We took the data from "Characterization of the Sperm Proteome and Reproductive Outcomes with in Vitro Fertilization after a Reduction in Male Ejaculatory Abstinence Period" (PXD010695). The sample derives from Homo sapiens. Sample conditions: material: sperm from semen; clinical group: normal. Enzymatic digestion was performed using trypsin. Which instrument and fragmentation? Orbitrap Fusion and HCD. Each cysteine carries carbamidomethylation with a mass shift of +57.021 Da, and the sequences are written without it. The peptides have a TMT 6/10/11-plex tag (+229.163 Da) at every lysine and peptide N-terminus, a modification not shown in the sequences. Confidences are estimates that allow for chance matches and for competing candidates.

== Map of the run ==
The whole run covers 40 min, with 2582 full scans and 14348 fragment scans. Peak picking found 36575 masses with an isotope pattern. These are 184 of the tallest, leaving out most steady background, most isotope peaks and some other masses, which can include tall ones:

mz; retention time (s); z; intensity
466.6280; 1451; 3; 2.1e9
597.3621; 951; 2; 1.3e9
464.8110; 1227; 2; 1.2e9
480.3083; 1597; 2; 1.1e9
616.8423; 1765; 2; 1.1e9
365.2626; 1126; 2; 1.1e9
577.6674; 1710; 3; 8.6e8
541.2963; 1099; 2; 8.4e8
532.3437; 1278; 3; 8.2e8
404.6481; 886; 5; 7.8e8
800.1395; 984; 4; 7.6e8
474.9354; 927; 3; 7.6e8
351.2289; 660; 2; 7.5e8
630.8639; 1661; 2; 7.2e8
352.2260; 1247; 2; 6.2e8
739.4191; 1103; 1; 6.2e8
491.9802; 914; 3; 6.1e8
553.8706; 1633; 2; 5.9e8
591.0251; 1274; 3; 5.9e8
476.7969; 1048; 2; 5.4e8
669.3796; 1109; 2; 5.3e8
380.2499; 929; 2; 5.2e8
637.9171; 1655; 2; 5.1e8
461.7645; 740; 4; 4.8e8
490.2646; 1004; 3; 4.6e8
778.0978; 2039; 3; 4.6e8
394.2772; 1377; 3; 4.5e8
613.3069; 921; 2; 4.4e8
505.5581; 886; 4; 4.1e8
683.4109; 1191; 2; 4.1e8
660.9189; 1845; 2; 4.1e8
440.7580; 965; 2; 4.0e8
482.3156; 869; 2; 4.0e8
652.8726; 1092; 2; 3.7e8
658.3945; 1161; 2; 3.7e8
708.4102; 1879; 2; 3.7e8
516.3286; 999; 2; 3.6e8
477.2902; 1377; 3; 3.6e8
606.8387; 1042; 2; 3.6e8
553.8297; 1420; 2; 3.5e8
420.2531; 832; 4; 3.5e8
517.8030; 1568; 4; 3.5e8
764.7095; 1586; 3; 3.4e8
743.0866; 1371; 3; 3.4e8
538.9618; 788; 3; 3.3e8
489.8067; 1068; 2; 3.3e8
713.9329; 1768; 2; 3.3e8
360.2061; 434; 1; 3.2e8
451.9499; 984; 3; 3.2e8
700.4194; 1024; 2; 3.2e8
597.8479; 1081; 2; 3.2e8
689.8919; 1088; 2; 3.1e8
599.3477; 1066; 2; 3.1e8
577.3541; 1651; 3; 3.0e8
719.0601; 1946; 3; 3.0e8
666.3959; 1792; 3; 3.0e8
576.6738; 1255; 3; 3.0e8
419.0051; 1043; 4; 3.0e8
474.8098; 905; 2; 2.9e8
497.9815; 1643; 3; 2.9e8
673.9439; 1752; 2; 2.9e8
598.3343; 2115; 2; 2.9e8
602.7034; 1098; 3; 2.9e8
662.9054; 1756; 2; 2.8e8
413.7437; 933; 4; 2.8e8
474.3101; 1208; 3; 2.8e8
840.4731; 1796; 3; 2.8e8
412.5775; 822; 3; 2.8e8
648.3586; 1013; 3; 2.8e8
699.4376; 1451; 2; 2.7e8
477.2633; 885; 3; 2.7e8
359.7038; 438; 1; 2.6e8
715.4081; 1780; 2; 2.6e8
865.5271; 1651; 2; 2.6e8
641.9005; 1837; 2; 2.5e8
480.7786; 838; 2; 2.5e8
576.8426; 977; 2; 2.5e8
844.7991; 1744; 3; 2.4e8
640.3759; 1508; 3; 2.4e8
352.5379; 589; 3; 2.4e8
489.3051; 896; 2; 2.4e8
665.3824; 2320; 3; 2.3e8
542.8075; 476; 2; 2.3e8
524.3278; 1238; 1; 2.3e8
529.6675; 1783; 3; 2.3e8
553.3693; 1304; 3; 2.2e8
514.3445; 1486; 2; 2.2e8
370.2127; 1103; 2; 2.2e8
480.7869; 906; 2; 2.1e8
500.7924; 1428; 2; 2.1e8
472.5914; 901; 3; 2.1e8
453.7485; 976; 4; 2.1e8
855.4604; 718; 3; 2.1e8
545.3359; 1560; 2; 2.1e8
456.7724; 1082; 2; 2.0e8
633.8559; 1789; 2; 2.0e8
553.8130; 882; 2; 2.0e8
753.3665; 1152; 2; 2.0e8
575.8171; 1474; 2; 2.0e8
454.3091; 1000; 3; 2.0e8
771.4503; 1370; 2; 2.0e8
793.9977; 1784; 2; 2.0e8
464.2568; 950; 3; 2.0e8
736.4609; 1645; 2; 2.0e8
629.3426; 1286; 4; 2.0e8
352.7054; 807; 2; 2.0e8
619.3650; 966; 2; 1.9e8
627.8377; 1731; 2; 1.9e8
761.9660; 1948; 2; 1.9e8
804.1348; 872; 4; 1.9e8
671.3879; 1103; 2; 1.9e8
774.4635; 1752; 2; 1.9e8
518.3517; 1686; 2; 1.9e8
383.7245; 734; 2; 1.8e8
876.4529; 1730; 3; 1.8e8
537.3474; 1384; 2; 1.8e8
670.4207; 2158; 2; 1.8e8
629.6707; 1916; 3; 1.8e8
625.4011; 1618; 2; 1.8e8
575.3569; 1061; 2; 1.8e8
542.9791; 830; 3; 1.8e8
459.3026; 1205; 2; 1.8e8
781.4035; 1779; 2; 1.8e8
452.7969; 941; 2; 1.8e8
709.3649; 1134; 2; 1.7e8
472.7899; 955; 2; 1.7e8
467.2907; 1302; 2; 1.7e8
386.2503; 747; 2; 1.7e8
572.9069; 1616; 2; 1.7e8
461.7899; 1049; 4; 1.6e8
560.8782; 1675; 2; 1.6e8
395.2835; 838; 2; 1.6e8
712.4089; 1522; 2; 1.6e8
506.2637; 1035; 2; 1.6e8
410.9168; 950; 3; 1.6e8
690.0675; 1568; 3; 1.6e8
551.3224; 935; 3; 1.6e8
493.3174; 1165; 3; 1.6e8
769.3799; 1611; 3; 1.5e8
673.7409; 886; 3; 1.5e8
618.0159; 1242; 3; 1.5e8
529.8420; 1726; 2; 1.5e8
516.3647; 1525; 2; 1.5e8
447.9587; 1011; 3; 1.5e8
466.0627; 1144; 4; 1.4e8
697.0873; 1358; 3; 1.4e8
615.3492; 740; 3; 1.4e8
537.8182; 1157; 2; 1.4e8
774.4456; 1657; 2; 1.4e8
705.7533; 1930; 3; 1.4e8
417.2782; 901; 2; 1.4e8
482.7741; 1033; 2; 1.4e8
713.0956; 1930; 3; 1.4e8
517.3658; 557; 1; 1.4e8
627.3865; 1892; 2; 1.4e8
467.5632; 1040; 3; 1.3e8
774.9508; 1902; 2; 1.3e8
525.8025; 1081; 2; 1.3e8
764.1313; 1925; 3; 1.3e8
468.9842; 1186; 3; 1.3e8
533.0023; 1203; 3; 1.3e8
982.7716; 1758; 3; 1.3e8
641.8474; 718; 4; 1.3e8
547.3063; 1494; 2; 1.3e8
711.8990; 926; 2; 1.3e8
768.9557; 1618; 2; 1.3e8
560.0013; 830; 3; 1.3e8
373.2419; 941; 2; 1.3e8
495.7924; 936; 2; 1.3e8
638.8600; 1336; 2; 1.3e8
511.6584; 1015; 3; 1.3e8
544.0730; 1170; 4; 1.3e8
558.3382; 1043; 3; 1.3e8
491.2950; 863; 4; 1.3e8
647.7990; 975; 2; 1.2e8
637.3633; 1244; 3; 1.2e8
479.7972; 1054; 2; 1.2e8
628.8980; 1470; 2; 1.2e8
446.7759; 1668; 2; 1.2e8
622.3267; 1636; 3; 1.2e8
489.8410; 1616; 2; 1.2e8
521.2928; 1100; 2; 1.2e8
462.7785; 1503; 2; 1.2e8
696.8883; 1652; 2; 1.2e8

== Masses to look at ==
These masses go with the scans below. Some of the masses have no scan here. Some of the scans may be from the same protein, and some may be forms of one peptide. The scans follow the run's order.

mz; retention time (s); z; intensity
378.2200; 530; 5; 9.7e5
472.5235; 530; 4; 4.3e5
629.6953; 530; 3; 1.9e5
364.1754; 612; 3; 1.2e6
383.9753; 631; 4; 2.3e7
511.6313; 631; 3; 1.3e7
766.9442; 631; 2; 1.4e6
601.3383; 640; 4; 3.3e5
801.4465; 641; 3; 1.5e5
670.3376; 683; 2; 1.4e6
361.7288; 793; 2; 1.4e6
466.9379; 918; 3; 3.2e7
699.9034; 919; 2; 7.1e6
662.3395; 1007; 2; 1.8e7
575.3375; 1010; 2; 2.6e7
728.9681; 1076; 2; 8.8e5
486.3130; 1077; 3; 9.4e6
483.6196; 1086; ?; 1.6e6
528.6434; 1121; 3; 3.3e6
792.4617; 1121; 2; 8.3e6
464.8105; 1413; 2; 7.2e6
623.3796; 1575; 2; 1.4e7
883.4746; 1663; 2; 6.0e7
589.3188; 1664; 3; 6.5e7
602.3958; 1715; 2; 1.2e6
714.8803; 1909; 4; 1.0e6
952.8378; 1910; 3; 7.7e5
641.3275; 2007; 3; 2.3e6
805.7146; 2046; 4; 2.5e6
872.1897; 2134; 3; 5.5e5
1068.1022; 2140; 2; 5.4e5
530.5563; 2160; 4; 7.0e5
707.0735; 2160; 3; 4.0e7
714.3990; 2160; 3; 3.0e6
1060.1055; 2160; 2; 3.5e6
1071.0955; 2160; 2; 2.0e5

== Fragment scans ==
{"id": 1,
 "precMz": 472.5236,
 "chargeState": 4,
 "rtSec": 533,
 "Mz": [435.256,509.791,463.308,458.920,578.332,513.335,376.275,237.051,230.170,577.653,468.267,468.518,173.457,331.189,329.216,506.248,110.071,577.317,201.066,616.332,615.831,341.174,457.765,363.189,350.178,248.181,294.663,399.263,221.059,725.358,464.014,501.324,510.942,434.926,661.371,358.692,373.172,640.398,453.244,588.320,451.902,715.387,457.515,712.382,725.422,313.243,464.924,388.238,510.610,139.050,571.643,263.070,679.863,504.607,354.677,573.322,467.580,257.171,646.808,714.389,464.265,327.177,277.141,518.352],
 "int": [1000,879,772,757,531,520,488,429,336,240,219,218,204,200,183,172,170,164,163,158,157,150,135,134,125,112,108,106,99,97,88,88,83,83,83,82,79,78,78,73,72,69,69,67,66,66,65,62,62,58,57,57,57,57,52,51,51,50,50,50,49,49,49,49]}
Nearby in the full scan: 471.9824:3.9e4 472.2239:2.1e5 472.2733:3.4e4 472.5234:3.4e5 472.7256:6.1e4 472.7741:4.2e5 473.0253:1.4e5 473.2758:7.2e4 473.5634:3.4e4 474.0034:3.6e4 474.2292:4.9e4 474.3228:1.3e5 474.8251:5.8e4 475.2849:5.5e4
Interpreted peaks: 376.28: y1; 513.34: y2; 257.17: y2^2; 725.42: y4; 509.79: y6^2; 615.83: y8^2; 388.24: b2; 501.32: b3; 329.22: b4^2; 435.26: b6^2; 458.92: b10^3; 504.61: b11^3; 640.40: b4-NH3; 573.32: b8-NH3^2; 468.27: precursor-NH3^4; 506.25: RPDH internal; 110.07: H immonium; 230.17: intact tag; 468.52: precursor-NH3^4 isotope; 616.33: y8^2 isotope
Possible sequences:
- TGLRPDHRPDHK (prob. 99%)
Source protein: Testis-specific serine/threonine-protein kinase 2 (TSSK2, Q96PF2)

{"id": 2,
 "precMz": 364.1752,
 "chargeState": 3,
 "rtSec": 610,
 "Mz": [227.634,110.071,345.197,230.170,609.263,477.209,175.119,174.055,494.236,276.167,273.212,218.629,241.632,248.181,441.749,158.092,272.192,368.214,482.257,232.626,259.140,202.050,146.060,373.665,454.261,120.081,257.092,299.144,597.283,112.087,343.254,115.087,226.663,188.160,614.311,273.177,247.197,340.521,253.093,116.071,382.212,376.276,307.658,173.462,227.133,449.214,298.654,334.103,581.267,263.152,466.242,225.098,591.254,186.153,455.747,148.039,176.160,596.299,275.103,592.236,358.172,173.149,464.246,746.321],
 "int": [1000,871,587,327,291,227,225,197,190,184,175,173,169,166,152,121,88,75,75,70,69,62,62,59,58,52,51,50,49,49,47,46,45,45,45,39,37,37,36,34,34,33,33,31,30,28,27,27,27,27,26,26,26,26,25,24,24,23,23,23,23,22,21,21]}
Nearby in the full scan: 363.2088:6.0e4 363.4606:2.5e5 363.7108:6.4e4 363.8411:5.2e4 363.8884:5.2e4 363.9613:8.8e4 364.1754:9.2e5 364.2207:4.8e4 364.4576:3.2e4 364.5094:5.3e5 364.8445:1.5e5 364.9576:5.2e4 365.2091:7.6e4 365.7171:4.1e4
Interpreted peaks: 175.12: y1; 609.26: y5; 746.32: y6; 373.67: y6^2; 345.20: b1; 482.26: b2; 241.63: b2^2; 158.09: y1-NH3; 591.25: y5-H2O; 592.24: y5-NH3; 464.25: b2-H2O; 232.63: b2-H2O^2; 454.26: a2; 358.17: precursor-H2O^3; 110.07: H immonium; 112.09: R-NH3 immonium; 230.17: intact tag
Possible sequences:
- DHETM[+15.9949]GR (prob. 65%)
- none of these (prob. 35%)
Source protein: Dysferlin (DYSF, O75923), if the peptide is right

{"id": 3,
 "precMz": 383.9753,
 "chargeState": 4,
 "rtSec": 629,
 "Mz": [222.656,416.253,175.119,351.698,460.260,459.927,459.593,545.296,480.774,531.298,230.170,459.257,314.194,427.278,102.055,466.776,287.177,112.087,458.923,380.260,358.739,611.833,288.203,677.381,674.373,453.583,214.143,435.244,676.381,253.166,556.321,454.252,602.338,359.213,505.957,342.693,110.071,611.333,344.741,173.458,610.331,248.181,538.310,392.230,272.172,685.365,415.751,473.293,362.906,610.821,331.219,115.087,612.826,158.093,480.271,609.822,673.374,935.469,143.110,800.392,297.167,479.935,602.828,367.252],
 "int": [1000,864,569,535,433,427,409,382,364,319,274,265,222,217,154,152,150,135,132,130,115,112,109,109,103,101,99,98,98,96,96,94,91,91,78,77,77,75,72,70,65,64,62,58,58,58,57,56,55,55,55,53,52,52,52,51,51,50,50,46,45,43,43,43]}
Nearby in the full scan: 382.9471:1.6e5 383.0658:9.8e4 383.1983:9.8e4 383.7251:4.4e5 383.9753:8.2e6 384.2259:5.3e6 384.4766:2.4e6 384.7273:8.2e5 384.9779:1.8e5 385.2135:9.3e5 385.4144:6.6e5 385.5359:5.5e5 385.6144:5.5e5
Interpreted peaks: 175.12: y1; 331.22: y2; 222.66: y3^2; 287.18: y4^2; 351.70: y5^2; 392.23: y7^3; 359.21: b1; 358.74: b2^2; 416.25: b3^2; 480.77: b4^2; 545.30: b5^2; 158.09: y1-NH3; 314.19: y2-NH3; 427.28: y3-NH3; 214.14: y3-NH3^2; 556.32: y4-NH3; 685.37: y5-NH3; 342.69: y5-H2O^2; 800.39: y6-NH3; 473.29: KD internal; 602.34: KDE internal; 102.06: E immonium; 112.09: R-NH3 immonium; 230.17: intact tag
Possible sequences:
- EKDEELRR (prob. 99%)
Source protein: Isoform 7 of Septin-4 (SEPTIN4, O43236-7) (or a close relative)

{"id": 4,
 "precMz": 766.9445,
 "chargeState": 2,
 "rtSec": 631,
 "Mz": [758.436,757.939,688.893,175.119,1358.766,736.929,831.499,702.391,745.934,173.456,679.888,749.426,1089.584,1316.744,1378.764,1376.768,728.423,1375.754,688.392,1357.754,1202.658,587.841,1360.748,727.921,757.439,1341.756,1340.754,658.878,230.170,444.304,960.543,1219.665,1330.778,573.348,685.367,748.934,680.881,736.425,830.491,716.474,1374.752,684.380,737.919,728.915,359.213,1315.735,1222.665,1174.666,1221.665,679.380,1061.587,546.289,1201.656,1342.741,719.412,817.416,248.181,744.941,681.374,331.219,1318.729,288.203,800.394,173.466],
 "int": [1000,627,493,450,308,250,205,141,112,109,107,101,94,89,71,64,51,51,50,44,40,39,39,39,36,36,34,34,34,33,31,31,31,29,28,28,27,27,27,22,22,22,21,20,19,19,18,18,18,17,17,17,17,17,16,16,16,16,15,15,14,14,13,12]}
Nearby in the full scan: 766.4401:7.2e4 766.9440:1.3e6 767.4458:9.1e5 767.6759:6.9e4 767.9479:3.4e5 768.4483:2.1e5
Same neutral mass as scan 3, in a different charge state and at about the same time. Shared peaks include that scan's b1, y1 and y2.
Interpreted peaks: 175.12: y1; 331.22: y2; 444.30: y3; 573.35: y4; 702.39: y5; 817.42: y6; 1174.67: y7; 587.84: y7^2; 359.21: b1; 716.47: b2; 831.50: b3; 960.54: b4; 1089.58: b5; 1202.66: b6; 1358.77: b7; 679.89: b7^2; 684.38: y5-H2O; 685.37: y5-NH3; 800.39: y6-NH3; 1340.75: b7-H2O; 1061.59: a5; 1330.78: a7; 757.94: precursor-H2O^2; 758.44: precursor-NH3^2; 230.17: intact tag; 1341.76: b7-H2O isotope
Possible sequences:
- EKDEELRR (prob. 99%)
Source protein: Isoform 7 of Septin-4 (SEPTIN4, O43236-7) (or a close relative)

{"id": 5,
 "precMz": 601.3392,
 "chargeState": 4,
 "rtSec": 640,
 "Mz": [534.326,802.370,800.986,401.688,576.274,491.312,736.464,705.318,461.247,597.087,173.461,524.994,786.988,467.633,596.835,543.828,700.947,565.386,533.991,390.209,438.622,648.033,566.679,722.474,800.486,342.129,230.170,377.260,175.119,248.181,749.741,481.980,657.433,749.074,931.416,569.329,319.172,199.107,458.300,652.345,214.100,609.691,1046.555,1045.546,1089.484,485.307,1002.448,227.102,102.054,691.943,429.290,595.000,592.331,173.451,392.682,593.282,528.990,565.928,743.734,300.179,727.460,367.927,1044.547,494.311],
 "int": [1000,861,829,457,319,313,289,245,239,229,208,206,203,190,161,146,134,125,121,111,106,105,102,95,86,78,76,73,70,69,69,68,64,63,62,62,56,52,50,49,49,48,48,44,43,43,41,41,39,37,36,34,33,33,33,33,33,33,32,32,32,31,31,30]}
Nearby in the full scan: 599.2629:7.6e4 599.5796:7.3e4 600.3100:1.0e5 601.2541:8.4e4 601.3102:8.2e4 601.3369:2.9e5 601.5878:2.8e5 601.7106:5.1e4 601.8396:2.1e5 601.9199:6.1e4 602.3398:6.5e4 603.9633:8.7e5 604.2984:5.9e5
Interpreted peaks: 175.12: y1; 319.17: y3; 390.21: y4; 461.25: y5; 576.27: y6; 705.32: y7; 802.37: y8; 401.69: y8^2; 931.42: y9; 1002.45: y10; 1089.48: y11; 565.39: b4^2; 377.26: b4^3; 657.43: b6^2; 438.62: b6^3; 700.95: b7^2; 467.63: b7^3; 736.46: b8^2; 491.31: b8^3; 800.99: b9^2; 534.33: b9^3; 566.68: b10^3; 609.69: b11^3; 648.03: b12^3; 392.68: y8-H2O^2; 691.94: b7-H2O^2; 727.46: b8-H2O^2; 596.84: precursor-H2O^4; 199.11: EP-CO internal; 227.10: EP internal; 342.13: PED internal; 102.05: E immonium; 230.17: intact tag; 597.09: precursor-H2O^4 isotope
Possible sequences:
- KKGQPSSAEPEDAAGSR (prob. 99%)
Source protein: Tumor necrosis factor alpha-induced protein 2 (TNFAIP2, Q03169)

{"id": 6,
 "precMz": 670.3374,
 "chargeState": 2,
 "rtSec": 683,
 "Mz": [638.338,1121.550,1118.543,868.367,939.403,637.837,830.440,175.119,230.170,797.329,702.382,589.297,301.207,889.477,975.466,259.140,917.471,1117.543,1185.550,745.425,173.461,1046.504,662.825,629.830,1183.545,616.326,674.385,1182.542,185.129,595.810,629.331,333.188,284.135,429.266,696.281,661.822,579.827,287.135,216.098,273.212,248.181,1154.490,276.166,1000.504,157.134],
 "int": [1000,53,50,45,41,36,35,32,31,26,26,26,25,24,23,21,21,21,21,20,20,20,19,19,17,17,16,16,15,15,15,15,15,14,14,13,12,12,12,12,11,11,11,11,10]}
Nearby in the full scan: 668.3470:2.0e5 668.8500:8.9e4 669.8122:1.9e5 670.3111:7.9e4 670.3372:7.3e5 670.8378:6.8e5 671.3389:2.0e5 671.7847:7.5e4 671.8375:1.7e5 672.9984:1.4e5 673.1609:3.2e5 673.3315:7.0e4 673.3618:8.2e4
Interpreted peaks: 175.12: y1; 276.17: y2; 301.21: b1; 429.27: b2; 589.30: b3; 702.38: b4; 830.44: b5; 917.47: b6; 259.14: y2-NH3; 975.47: y8-CH4SO; 1000.50: b7-CH4SO; 1046.50: b7-H2O; 273.21: a1; 674.39: a4; 889.48: a6; 638.34: precursor-CH4SO^2; 661.82: precursor-NH3^2; 230.17: intact tag
Possible sequences:
- AQCIQSM[+15.9949]TR (prob. 90%)
Source protein: Isoform 7 of Septin-4 (SEPTIN4, O43236-7) (or a close relative)

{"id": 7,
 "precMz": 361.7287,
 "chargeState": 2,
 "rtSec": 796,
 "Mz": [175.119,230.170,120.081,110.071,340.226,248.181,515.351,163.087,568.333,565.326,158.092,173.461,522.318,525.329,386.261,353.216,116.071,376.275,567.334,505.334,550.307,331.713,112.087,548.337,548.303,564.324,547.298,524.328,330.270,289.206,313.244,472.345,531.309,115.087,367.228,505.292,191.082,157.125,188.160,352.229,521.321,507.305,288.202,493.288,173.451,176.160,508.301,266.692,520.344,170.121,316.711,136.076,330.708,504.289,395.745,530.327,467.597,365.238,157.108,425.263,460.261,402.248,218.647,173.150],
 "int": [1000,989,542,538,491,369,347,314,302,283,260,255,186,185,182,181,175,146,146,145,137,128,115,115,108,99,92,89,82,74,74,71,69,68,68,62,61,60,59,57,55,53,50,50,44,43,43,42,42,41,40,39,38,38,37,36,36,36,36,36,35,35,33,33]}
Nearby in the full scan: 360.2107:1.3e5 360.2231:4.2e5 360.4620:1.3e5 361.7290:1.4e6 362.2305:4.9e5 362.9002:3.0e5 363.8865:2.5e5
Interpreted peaks: nothing assigned
Possible sequences: unknown

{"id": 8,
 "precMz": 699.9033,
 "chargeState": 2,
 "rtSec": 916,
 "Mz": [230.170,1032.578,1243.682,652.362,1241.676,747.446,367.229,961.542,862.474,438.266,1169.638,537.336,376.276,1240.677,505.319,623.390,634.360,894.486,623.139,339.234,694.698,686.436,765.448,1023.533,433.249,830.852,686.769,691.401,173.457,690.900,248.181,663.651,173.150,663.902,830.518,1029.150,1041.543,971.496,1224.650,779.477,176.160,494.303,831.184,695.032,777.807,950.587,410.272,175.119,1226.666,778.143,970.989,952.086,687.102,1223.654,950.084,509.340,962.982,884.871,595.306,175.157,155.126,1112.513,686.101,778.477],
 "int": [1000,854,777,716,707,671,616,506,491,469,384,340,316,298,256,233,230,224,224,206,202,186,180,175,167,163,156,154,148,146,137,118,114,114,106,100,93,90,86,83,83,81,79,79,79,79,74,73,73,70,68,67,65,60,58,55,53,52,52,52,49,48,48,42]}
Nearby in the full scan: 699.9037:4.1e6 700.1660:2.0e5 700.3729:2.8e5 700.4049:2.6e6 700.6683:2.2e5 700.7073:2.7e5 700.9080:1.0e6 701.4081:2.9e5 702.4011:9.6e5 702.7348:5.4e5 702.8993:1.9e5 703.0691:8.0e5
Interpreted peaks: 376.28: y1; 505.32: y2; 634.36: y3; 747.45: y4; 862.47: y5; 961.54: y6; 1032.58: y7; 367.23: b1; 438.27: b2; 537.34: b3; 652.36: b4; 765.45: b5; 894.49: b6; 1023.53: b7; 339.23: a1; 410.27: a2; 509.34: a3; 690.90: precursor-H2O^2; 230.17: intact tag; 691.40: precursor-H2O^2 isotope
Possible sequences:
- HAVDIEEK (prob. 99%)
Source protein: Isoform 7 of Septin-4 (SEPTIN4, O43236-7) (or a close relative)

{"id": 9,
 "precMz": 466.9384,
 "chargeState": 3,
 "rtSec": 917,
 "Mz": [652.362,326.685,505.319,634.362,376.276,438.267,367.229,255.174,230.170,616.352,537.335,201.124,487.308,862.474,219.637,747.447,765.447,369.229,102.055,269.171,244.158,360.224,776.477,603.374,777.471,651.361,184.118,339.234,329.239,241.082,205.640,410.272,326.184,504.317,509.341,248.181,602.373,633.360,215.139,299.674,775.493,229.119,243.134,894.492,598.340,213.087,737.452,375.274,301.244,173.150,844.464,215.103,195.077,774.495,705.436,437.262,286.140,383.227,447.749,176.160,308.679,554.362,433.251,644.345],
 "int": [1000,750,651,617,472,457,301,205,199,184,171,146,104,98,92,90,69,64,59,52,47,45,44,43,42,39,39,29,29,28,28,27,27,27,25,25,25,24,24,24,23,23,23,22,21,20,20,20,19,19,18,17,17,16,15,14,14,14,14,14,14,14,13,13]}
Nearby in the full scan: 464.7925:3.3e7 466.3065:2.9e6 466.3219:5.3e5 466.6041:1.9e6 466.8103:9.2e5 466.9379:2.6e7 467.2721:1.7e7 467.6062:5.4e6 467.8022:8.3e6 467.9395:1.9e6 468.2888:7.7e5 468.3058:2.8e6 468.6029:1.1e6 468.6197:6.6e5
The same neutral mass as scan 8, in a different charge state and at about the same time. Shared peaks include that scan's b4, b5, b6, y1, y2, y3, y4 and y5.
Interpreted peaks: 376.28: y1; 505.32: y2; 634.36: y3; 747.45: y4; 862.47: y5; 367.23: b1; 184.12: b1^2; 438.27: b2; 219.64: b2^2; 537.34: b3; 269.17: b3^2; 652.36: b4; 326.69: b4^2; 765.45: b5; 383.23: b5^2; 894.49: b6; 447.75: b6^2; 487.31: y2-H2O; 244.16: y2-H2O^2; 616.35: y3-H2O; 308.68: y3-H2O^2; 844.46: y5-H2O; 339.23: a1; 410.27: a2; 509.34: a3; 737.45: a5; 201.12: DI-CO internal; 215.10: VD internal; 215.14: IE-CO internal; 229.12: DI internal; 243.13: IE internal; 286.14: AVD internal; 102.06: E immonium; 230.17: intact tag
Possible sequences:
- HAVDIEEK (prob. 99%)
Source protein: Isoform 7 of Septin-4 (SEPTIN4, O43236-7) (or a close relative)

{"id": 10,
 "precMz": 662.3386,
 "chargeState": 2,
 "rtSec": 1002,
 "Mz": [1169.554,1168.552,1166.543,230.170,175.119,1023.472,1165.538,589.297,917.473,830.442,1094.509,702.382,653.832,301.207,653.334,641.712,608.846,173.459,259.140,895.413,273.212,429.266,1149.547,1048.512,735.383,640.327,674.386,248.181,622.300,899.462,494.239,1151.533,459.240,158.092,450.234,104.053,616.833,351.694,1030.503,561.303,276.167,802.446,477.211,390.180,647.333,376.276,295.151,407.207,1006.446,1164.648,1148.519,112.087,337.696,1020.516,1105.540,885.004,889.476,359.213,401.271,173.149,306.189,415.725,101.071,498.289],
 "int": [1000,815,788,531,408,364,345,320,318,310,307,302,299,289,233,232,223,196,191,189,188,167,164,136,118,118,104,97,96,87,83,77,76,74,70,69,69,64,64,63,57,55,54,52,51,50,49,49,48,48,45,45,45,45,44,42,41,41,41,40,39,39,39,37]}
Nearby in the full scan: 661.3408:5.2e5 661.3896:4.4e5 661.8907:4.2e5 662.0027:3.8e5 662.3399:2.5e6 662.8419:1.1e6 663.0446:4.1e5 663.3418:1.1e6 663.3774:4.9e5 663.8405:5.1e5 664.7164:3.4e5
Compared with scan 6, the neutral mass is about 16.00 Da lighter. The peaks in common include that scan's b1, b2, b3, b4, b5, b6, y1 and y2.
Interpreted peaks: 175.12: y1; 276.17: y2; 407.21: y3; 494.24: y4; 622.30: y5; 735.38: y6; 895.41: y7; 1023.47: y8; 301.21: b1; 429.27: b2; 589.30: b3; 702.38: b4; 830.44: b5; 917.47: b6; 1048.51: b7; 158.09: y1-NH3; 259.14: y2-NH3; 390.18: y3-NH3; 477.21: y4-NH3; 1006.45: y8-NH3; 899.46: b6-H2O; 1030.50: b7-H2O; 273.21: a1; 401.27: a2; 561.30: a3; 674.39: a4; 802.45: a5; 889.48: a6; 1020.52: a7; 653.33: precursor-H2O^2; 653.83: precursor-NH3^2; 101.07: Q immonium; 104.05: M immonium; 112.09: R-NH3 immonium; 230.17: intact tag
Possible sequences:
- AQCIQSMTR (prob. 99%)
Source protein: Isoform 7 of Septin-4 (SEPTIN4, O43236-7) (or a close relative)

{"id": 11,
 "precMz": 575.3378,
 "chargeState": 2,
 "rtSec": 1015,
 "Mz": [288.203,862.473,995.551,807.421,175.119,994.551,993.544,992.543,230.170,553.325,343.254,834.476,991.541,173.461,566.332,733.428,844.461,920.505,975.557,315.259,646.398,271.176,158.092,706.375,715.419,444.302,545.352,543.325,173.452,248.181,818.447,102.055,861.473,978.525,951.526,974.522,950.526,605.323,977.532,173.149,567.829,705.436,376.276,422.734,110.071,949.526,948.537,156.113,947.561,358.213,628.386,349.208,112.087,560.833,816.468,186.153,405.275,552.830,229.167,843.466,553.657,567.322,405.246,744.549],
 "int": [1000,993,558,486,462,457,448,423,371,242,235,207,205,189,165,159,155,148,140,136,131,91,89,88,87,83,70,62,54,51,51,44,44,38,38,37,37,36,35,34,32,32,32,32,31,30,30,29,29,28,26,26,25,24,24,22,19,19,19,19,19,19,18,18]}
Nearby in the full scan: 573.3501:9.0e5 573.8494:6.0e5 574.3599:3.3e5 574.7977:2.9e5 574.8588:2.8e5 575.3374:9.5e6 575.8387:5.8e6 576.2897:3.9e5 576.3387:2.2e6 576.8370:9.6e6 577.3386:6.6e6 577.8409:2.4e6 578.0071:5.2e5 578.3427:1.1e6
Interpreted peaks: 175.12: y1; 288.20: y2; 605.32: y5; 706.38: y6; 807.42: y7; 343.25: b1; 444.30: b2; 545.35: b3; 646.40: b4; 733.43: b5; 862.47: b6; 975.56: b7; 158.09: y1-NH3; 271.18: y2-NH3; 628.39: b4-H2O; 715.42: b5-H2O; 844.46: b6-H2O; 315.26: a1; 705.44: a5; 834.48: a6; 947.56: a7; 566.33: precursor-H2O^2; 102.06: E immonium; 112.09: R-NH3 immonium; 230.17: intact tag
Possible sequences:
- ITTTSEIR (prob. 99%)
Source protein: Isoform 7 of Septin-4 (SEPTIN4, O43236-7) (or a close relative)

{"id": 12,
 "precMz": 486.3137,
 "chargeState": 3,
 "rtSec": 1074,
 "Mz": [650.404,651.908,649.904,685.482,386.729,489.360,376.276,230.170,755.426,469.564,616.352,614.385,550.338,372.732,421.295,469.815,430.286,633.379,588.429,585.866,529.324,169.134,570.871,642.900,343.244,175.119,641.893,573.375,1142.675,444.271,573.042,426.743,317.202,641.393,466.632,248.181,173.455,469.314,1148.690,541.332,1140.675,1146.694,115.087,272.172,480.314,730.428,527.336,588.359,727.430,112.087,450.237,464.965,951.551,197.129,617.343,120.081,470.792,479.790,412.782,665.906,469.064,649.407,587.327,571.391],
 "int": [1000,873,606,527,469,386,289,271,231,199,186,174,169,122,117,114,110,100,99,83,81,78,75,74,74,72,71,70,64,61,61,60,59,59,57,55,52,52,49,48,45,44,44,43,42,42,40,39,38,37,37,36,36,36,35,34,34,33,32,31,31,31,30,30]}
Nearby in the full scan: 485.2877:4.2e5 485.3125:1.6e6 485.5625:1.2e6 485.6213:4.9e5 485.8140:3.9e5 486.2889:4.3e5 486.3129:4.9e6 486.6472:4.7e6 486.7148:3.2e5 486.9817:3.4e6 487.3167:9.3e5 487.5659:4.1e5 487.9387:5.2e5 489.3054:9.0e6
Interpreted peaks: 376.28: y1; 489.36: y2; 588.43: y3; 685.48: y4; 343.24: y4^2; 421.30: y5^2; 570.87: y8^2; 317.20: b1; 430.29: b2; 616.35: b4; 386.73: b5^2; 541.33: b8^2; 412.78: y5-NH3^2; 755.43: b5-NH3; 426.74: b6-NH3^2; 951.55: b7-NH3; 588.36: a4; 480.31: precursor-H2O^3; 112.09: R-NH3 immonium; 230.17: intact tag
Possible sequences:
- SIGERPVLK (prob. 99%)
Source protein: Protein FAM3B (FAM3B, P58499)

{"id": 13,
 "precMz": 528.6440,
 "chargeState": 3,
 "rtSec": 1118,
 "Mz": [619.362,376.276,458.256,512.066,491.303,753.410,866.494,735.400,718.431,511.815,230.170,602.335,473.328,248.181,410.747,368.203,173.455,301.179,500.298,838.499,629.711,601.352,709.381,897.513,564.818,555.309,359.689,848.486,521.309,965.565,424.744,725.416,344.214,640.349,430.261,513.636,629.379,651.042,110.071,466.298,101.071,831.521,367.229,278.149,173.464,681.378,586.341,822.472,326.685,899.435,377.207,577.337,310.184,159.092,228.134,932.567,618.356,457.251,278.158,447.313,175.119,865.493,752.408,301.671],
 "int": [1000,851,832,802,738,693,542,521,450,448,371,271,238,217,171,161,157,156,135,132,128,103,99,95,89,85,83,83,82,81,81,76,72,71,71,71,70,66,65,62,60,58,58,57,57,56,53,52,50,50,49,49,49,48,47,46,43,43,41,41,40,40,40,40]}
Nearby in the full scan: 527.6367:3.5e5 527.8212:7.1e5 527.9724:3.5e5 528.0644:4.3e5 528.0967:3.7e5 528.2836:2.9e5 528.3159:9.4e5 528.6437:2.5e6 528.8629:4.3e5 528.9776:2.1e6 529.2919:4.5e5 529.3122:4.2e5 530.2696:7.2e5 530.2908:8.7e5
Interpreted peaks: 376.28: y1; 491.30: y2; 619.36: y3; 310.18: y3^2; 718.43: y4; 831.52: y5; 932.57: y6; 344.21: b1; 458.26: b2; 555.31: b3; 753.41: b5; 866.49: b6; 965.57: b7; 601.35: y3-H2O; 602.34: y3-NH3; 301.18: y3-H2O^2; 301.67: y3-NH3^2; 735.40: b5-H2O; 848.49: b6-H2O; 430.26: a2; 725.42: a5; 838.50: a6; 228.13: VQ internal; 101.07: Q immonium; 230.17: intact tag
Possible sequences:
- NNPPTIVQDK (prob. 99%)
Source protein: TOM1-like protein 2 (TOM1L2, Q6ZVM7)

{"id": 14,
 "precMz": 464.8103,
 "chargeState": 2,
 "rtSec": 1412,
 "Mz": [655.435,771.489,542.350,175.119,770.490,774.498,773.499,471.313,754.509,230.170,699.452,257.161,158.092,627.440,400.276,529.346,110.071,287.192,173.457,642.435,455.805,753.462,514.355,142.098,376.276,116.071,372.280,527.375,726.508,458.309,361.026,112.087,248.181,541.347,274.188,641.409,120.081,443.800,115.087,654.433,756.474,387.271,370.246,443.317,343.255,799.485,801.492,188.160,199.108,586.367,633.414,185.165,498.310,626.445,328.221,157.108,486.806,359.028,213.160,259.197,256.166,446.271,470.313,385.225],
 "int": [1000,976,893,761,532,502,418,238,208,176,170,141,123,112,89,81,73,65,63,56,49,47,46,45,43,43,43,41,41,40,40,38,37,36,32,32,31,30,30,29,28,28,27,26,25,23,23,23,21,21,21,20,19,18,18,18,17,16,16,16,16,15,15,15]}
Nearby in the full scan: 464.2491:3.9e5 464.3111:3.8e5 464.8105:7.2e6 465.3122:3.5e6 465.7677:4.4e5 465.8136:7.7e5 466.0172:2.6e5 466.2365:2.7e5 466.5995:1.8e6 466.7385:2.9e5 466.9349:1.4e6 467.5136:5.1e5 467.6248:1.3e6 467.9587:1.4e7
Interpreted peaks: 175.12: y1; 274.19: y2; 387.27: y3; 458.31: y4; 529.35: y5; 642.44: y6; 287.19: b1; 400.28: b2; 471.31: b3; 542.35: b4; 655.44: b5; 754.51: b6; 157.11: y1-H2O; 158.09: y1-NH3; 257.16: y2-NH3; 370.25: y3-NH3; 259.20: a1; 372.28: a2; 443.32: a3; 514.36: a4; 627.44: a5; 726.51: a6; 455.81: precursor-H2O^2; 185.17: LV-CO internal; 213.16: LV internal; 256.17: LAA internal; 112.09: R-NH3 immonium; 230.17: intact tag
Possible sequences:
- GLAALVR (prob. 99%)
Source protein: 4'-phosphopantetheine phosphatase (PANK4, Q9NVE7)

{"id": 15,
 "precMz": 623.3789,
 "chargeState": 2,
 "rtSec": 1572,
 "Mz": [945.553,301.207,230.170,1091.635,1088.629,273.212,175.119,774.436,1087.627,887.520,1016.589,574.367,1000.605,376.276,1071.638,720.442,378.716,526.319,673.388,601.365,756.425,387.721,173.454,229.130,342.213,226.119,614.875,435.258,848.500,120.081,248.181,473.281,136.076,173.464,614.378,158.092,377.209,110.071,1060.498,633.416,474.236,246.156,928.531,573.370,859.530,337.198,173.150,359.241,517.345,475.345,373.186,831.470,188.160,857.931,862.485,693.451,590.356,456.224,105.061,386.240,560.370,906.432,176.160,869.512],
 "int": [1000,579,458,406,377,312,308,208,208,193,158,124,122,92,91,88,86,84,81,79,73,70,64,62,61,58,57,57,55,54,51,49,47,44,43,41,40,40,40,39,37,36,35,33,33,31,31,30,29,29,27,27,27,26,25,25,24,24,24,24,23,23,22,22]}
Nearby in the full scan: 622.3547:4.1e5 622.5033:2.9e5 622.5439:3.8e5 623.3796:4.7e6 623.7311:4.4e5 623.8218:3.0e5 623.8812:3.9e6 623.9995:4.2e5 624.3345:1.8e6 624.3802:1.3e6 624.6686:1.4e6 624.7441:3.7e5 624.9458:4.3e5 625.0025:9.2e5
Interpreted peaks: 175.12: y1; 246.16: y2; 359.24: y3; 573.37: y5; 720.44: y6; 848.50: y7; 945.55: y8; 473.28: y8^2; 301.21: b1; 526.32: b3; 673.39: b4; 774.44: b5; 887.52: b6; 1000.61: b7; 1071.64: b8; 158.09: y1-NH3; 229.13: y2-NH3; 342.21: y3-NH3; 831.47: y7-NH3; 928.53: y8-NH3; 756.43: b5-H2O; 869.51: b6-H2O; 273.21: a1; 859.53: a6; 614.38: precursor-H2O^2; 226.12: PQ internal; 373.19: PQF internal; 474.24: PQFT internal; 120.08: F immonium; 230.17: intact tag; 614.88: precursor-H2O^2 isotope
Possible sequences:
- APQFTILAR (prob. 99%)
Source protein: Ciliary microtubule associated protein 1B (CIMAP1B, A8MYP8)

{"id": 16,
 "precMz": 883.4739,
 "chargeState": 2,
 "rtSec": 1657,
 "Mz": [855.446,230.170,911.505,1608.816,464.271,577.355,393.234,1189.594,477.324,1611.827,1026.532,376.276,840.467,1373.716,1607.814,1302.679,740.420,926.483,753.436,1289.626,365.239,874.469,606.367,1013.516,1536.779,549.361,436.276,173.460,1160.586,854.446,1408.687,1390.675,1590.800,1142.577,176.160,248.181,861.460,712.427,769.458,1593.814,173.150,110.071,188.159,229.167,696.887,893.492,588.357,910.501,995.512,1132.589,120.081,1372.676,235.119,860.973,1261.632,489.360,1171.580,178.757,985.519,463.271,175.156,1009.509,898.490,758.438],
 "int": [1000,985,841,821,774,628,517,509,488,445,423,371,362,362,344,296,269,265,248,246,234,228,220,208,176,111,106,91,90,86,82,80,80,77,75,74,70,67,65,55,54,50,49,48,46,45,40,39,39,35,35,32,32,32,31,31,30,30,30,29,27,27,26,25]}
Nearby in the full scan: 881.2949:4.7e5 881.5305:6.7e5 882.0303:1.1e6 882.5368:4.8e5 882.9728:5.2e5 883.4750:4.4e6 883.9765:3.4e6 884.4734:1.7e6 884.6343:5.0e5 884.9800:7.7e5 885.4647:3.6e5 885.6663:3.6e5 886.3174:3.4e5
Interpreted peaks: 376.28: y1; 477.32: y2; 606.37: y3; 753.44: y4; 840.47: y5; 911.51: y6; 1026.53: y7; 1189.59: y8; 1302.68: y9; 1373.72: y10; 393.23: b1; 464.27: b2; 577.36: b3; 740.42: b4; 855.45: b5; 926.48: b6; 1013.52: b7; 1160.59: b8; 1289.63: b9; 1390.68: b10; 588.36: y3-H2O; 893.49: y6-H2O; 1009.51: y7-NH3; 1171.58: y8-H2O; 995.51: b7-H2O; 1142.58: b8-H2O; 1372.68: b10-H2O; 365.24: a1; 436.28: a2; 549.36: a3; 712.43: a4; 898.49: a6; 985.52: a7; 1132.59: a8; 1261.63: a9; 874.47: precursor-H2O^2; 120.08: F immonium; 230.17: intact tag
Possible sequences:
- YALYDASFETK (prob. 99%)
Source protein: Destrin (DSTN, P60981)

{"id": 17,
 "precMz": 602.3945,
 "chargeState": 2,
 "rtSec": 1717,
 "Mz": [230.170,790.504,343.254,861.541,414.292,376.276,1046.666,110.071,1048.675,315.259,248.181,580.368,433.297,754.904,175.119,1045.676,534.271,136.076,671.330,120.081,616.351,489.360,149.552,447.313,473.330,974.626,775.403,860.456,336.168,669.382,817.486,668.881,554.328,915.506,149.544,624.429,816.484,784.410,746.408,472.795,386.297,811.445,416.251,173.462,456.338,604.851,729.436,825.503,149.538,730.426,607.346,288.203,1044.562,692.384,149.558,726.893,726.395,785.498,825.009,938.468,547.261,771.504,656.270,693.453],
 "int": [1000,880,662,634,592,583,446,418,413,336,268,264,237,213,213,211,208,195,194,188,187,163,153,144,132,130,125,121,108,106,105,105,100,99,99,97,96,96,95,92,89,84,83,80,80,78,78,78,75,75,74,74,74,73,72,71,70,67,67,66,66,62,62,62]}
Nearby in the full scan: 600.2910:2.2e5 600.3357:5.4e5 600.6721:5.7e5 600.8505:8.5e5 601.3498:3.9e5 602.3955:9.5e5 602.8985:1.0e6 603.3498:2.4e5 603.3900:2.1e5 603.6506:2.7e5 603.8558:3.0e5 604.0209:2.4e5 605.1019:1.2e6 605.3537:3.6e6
Interpreted peaks: 376.28: y1; 433.30: y2; 580.37: y3; 693.45: y4; 790.50: y5; 861.54: y6; 343.25: b1; 414.29: b2; 624.43: b4; 771.50: b5; 315.26: a1; 386.30: a2; 120.08: F immonium; 230.17: intact tag
Possible sequences:
- IAPIFGK (prob. 90%)
Source protein: Transmembrane protein 185B (TMEM185B, Q9H7F4)

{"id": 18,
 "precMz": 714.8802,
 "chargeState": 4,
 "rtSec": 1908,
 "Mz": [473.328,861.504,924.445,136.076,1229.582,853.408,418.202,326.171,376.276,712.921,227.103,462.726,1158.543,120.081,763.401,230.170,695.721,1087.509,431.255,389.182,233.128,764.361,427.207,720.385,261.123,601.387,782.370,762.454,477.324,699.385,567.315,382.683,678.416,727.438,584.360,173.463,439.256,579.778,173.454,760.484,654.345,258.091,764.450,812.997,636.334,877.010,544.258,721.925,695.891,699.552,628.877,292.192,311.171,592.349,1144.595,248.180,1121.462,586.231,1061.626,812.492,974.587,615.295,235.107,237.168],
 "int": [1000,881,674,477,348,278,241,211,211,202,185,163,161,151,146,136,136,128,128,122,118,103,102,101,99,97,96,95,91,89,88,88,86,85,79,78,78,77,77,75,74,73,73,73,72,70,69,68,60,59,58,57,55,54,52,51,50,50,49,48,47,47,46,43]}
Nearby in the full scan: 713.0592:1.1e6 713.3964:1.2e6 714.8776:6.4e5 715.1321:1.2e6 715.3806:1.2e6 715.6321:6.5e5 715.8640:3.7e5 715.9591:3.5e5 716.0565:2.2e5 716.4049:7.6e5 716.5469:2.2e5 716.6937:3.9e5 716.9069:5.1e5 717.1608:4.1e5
Interpreted peaks: 376.28: y1; 473.33: y2; 237.17: y2^2; 601.39: y3; 764.45: y4; 861.50: y5; 431.26: y5^2; 974.59: y6; 1061.63: y7; 782.37: b5; 853.41: b6; 924.45: b7; 1087.51: b8; 1158.54: b9; 1229.58: b10; 584.36: y3-NH3; 764.36: b5-H2O; 227.10: PE internal; 233.13: PY-CO internal; 235.11: AY internal; 261.12: PY internal; 326.17: PEV internal; 389.18: PYQ internal; 439.26: PEVL internal; 567.32: PEVLQ internal; 654.35: PEVLQS internal; 120.08: F immonium; 136.08: Y immonium; 230.17: intact tag
Possible sequences:
- TFCGSAAYAAPEVLQSIPYQPK (prob. 99%)
Source protein: Testis-specific serine/threonine-protein kinase 2 (TSSK2, Q96PF2)

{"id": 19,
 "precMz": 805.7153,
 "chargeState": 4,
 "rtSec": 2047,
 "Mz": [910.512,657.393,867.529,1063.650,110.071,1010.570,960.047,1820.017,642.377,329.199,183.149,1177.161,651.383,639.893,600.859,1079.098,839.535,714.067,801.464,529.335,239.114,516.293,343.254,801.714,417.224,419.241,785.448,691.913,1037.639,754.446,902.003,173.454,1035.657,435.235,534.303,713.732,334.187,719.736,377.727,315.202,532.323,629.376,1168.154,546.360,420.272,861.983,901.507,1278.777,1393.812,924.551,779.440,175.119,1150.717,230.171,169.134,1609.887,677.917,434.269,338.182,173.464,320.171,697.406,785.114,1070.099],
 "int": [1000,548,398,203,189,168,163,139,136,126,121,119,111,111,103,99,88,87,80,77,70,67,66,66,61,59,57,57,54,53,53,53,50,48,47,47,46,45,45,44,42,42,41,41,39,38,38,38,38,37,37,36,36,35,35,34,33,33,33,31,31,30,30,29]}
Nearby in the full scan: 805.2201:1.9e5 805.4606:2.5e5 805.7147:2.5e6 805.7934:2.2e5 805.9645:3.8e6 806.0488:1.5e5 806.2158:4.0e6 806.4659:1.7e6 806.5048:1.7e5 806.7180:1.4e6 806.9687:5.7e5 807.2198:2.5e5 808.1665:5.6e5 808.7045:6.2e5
Interpreted peaks: nothing assigned
Possible sequences: not identified

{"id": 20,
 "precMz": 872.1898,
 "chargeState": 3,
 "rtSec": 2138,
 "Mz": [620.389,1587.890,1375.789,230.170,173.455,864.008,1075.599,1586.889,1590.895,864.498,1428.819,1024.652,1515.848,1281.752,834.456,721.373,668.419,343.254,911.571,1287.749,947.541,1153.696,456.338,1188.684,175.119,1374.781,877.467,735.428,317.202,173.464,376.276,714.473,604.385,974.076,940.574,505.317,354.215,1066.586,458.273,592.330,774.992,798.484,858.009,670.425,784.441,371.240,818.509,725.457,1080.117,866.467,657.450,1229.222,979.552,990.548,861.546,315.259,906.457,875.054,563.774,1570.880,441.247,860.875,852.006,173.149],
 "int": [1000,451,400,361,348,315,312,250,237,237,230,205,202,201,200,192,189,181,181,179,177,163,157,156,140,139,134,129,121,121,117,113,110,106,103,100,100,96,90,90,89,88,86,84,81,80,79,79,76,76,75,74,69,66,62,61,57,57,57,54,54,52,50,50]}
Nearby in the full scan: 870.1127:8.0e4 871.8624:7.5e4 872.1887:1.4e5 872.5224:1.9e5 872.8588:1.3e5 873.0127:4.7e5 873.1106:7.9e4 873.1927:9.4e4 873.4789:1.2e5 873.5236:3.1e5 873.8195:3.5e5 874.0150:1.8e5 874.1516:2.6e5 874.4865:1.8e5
Interpreted peaks: 376.28: y1; 505.32: y2; 604.39: y3; 735.43: y4; 866.47: y5; 979.55: y6; 1066.59: y7; 1375.79: y10; 974.08: y13^2; 1080.12: y15^2; 343.25: b1; 456.34: b2; 668.42: b4; 620.39: b7^2; 725.46: b9^2; 774.99: b10^2; 818.51: b11^2; 875.05: b12^2; 940.57: b13^2; 315.26: a1; 784.44: PN[+0.9840]KVD internal; 230.17: intact tag
Possible sequences:
- ILPN[+0.9840]KVDPLVSLMMVEK (prob. 98%)
Source protein: 26S proteasome regulatory subunit 8 (PSMC5, P62195)

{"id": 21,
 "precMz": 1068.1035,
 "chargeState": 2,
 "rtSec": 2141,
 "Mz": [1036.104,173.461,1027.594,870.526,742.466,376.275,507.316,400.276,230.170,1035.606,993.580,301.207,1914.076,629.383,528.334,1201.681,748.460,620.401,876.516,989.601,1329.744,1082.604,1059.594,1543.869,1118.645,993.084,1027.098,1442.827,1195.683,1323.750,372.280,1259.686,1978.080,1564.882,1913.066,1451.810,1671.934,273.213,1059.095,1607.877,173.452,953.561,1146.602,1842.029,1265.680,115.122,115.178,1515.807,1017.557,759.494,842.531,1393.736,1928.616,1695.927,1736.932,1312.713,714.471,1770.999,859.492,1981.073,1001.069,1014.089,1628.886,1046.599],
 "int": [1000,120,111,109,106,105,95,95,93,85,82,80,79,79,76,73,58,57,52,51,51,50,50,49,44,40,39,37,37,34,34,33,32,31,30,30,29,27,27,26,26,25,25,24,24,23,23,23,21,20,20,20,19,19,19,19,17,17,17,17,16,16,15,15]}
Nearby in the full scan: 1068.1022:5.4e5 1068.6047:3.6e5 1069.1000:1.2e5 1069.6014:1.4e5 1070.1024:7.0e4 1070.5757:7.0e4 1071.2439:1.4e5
Interpreted peaks: 376.28: y1; 507.32: y2; 620.40: y3; 748.46: y4; 876.52: y5; 989.60: y6; 1118.65: y7; 1265.68: y8; 1393.74: y9; 1607.88: y11; 301.21: b1; 400.28: b2; 528.33: b3; 629.38: b4; 742.47: b5; 870.53: b6; 1017.56: b7; 1146.60: b8; 1259.69: b9; 1515.81: b11; 1628.89: b12; 859.49: y5-NH3; 1201.68: y8-CH4SO; 1329.74: y9-CH4SO; 1442.83: y10-CH4SO; 1543.87: y11-CH4SO; 1671.93: y12-CH4SO; 1771.00: y13-CH4SO; 953.56: b7-CH4SO; 1082.60: b8-CH4SO; 1195.68: b9-CH4SO; 1323.75: b10-CH4SO; 1451.81: b11-CH4SO; 1564.88: b12-CH4SO; 1695.93: b13-CH4SO; 273.21: a1; 372.28: a2; 714.47: a5; 842.53: a6; 1036.10: precursor-CH4SO^2; 1059.10: precursor-H2O^2; 1059.59: precursor-NH3^2; 230.17: intact tag
Possible sequences:
- AVQTLQM[+15.9949]ELQQIMK (prob. 99%)
Source protein: Glutamine--fructose-6-phosphate aminotransferase [isomerizing] 1 (GFPT1, Q06210)

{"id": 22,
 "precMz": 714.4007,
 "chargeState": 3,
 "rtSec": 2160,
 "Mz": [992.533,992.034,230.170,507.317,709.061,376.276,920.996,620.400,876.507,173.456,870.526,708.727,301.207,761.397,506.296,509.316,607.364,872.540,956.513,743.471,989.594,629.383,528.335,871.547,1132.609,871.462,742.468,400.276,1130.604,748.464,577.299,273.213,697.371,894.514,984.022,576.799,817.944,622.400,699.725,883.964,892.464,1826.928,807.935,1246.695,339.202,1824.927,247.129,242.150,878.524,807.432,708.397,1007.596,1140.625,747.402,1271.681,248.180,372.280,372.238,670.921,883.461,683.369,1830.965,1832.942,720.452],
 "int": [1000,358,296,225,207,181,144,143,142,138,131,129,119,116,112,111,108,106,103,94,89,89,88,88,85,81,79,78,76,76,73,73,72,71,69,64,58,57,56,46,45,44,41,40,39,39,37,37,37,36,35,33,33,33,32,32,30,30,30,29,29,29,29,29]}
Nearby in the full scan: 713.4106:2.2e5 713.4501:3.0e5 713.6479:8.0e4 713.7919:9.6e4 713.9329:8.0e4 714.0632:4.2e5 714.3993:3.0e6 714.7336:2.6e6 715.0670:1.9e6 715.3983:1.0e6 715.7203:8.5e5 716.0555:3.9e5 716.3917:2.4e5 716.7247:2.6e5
Against scan 21, the neutral mass is about 5.99 Da heavier. Shared peaks include scan 21's b4, b5, b6, y1, y2, y3, y4 and y6.
Interpreted peaks: 376.28: y1; 507.32: y2; 620.40: y3; 748.46: y4; 989.59: y6; 1140.63: y7; 807.43: y11^2; 871.46: y12^2; 921.00: y13^2; 301.21: b1; 400.28: b2; 528.34: b3; 629.38: b4; 742.47: b5; 870.53: b6; 273.21: a1; 372.28: a2; 708.40: precursor-H2O^3; 708.73: precursor-NH3^3; 230.17: intact tag; 709.06: precursor-NH3^3 isotope; 807.94: y11^2 isotope
Possible sequences:
- AVQTLQMELQQIMK plus a sodium ion in place of a proton (+21.982 Da), site not determined (prob. 90%)
Source protein: Glutamine--fructose-6-phosphate aminotransferase [isomerizing] 1 (GFPT1, Q06210)

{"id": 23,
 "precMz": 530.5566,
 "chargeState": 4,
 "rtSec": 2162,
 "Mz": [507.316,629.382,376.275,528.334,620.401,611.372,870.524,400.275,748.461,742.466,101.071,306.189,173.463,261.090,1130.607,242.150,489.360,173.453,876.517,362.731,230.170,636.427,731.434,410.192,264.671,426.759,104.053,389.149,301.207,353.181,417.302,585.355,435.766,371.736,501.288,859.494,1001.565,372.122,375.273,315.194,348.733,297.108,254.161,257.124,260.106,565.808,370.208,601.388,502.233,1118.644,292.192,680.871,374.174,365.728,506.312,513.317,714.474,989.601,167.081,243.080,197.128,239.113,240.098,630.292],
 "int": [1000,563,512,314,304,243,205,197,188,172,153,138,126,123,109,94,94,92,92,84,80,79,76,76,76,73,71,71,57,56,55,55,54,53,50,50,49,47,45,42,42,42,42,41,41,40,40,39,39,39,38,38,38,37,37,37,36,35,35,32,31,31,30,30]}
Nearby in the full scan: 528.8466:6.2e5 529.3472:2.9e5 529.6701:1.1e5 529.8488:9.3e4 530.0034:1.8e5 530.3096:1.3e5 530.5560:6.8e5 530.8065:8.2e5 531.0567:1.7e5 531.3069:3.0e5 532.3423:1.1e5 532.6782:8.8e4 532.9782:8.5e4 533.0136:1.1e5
Against scan 21, this peptide measures about 16.00 Da lighter. Shared peaks include that scan's b6, y1, y2, y3, y4, y5, y6 and y7. Shifted by that mass: scan 21's b7 to 1001.57, b8 to 1130.61.
Interpreted peaks: 376.28: y1; 507.32: y2; 254.16: y2^2; 620.40: y3; 748.46: y4; 876.52: y5; 989.60: y6; 1118.64: y7; 301.21: b1; 400.28: b2; 528.33: b3; 629.38: b4; 742.47: b5; 870.52: b6; 1001.57: b7; 1130.61: b8; 731.43: y4-NH3; 859.49: y5-NH3; 611.37: b4-H2O; 601.39: a4; 714.47: a5; 242.15: LQ internal; 243.08: ME-H2O internal; 257.12: QQ internal; 260.11: QM internal; 261.09: ME internal; 370.21: LQQ internal; 374.17: MEL internal; 389.15: QME internal; 502.23: LQME internal; 101.07: Q immonium; 104.05: M immonium; 230.17: intact tag
Possible sequences:
- AVQTLQMELQQIMK (prob. 99%)
Source protein: Glutamine--fructose-6-phosphate aminotransferase [isomerizing] 1 (GFPT1, Q06210)

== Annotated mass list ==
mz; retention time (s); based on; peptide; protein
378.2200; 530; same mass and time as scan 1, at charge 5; TGLRPDHRPDHK; TSSK2
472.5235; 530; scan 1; TGLRPDHRPDHK; TSSK2
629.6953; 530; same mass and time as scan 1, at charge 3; TGLRPDHRPDHK; TSSK2
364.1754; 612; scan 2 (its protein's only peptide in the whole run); DHETM[+15.9949]GR (uncertain); DYSF, if the peptide is right (rests on one peptide)
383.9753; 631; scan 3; EKDEELRR; SEPTIN4 (or a close relative)
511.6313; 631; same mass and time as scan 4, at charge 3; EKDEELRR; SEPTIN4 (or a close relative)
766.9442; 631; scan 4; EKDEELRR; SEPTIN4 (or a close relative)
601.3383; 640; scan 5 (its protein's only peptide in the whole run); KKGQPSSAEPEDAAGSR; TNFAIP2 (rests on one peptide)
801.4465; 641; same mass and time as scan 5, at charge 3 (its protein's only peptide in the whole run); KKGQPSSAEPEDAAGSR; TNFAIP2 (rests on one peptide)
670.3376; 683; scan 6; AQCIQSM[+15.9949]TR; SEPTIN4 (or a close relative)
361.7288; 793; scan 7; unlabelled; -
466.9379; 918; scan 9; HAVDIEEK; SEPTIN4 (or a close relative)
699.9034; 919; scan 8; HAVDIEEK; SEPTIN4 (or a close relative)
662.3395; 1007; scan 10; AQCIQSMTR; SEPTIN4 (or a close relative)
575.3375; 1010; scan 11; ITTTSEIR; SEPTIN4 (or a close relative)
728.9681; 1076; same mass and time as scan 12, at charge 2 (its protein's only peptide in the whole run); SIGERPVLK; FAM3B (rests on one peptide)
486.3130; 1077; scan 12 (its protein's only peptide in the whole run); SIGERPVLK; FAM3B (rests on one peptide)
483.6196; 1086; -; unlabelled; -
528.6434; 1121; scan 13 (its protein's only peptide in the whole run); NNPPTIVQDK; TOM1L2 (rests on one peptide)
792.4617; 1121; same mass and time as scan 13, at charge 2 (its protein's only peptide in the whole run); NNPPTIVQDK; TOM1L2 (rests on one peptide)
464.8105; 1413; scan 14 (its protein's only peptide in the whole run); GLAALVR; PANK4 (rests on one peptide)
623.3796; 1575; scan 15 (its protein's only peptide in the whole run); APQFTILAR; CIMAP1B (rests on one peptide)
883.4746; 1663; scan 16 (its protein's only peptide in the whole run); YALYDASFETK; DSTN (rests on one peptide)
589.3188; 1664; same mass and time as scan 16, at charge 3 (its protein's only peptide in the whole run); YALYDASFETK; DSTN (rests on one peptide)
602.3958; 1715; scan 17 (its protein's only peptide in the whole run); IAPIFGK; TMEM185B (rests on one peptide)
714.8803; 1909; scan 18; TFCGSAAYAAPEVLQSIPYQPK; TSSK2
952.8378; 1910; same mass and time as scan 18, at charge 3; TFCGSAAYAAPEVLQSIPYQPK; TSSK2
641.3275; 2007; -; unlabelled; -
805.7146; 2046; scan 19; unlabelled; -
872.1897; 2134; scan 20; ILPN[+0.9840]KVDPLVSLMMVEK; PSMC5
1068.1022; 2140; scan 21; AVQTLQM[+15.9949]ELQQIMK; GFPT1
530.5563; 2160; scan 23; AVQTLQMELQQIMK; GFPT1
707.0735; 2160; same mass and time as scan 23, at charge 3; AVQTLQMELQQIMK; GFPT1
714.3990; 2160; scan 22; AVQTLQMELQQIMK with a sodium ion in place of a proton (+21.982 Da); the site is not settled; GFPT1
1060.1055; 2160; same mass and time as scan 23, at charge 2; AVQTLQMELQQIMK; GFPT1
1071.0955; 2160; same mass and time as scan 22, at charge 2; AVQTLQMELQQIMK + a sodium ion in place of a proton (+21.982 Da) (site open); GFPT1

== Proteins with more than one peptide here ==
- Scans 1 and 18: 2 peptides of Testis-specific serine/threonine-protein kinase 2 (TSSK2, Q96PF2). These scans cover residues 174-195 and 303-314 of its 358 residues.
- Scans 3, 4, 6, 8, 9, 10 and 11: 4 peptides of Isoform 7 of Septin-4 (SEPTIN4, O43236-7). These scans cover residues 210-217, 709-716, 927-935 and 973-980 of its 996 residues. Each could also come from a close relative.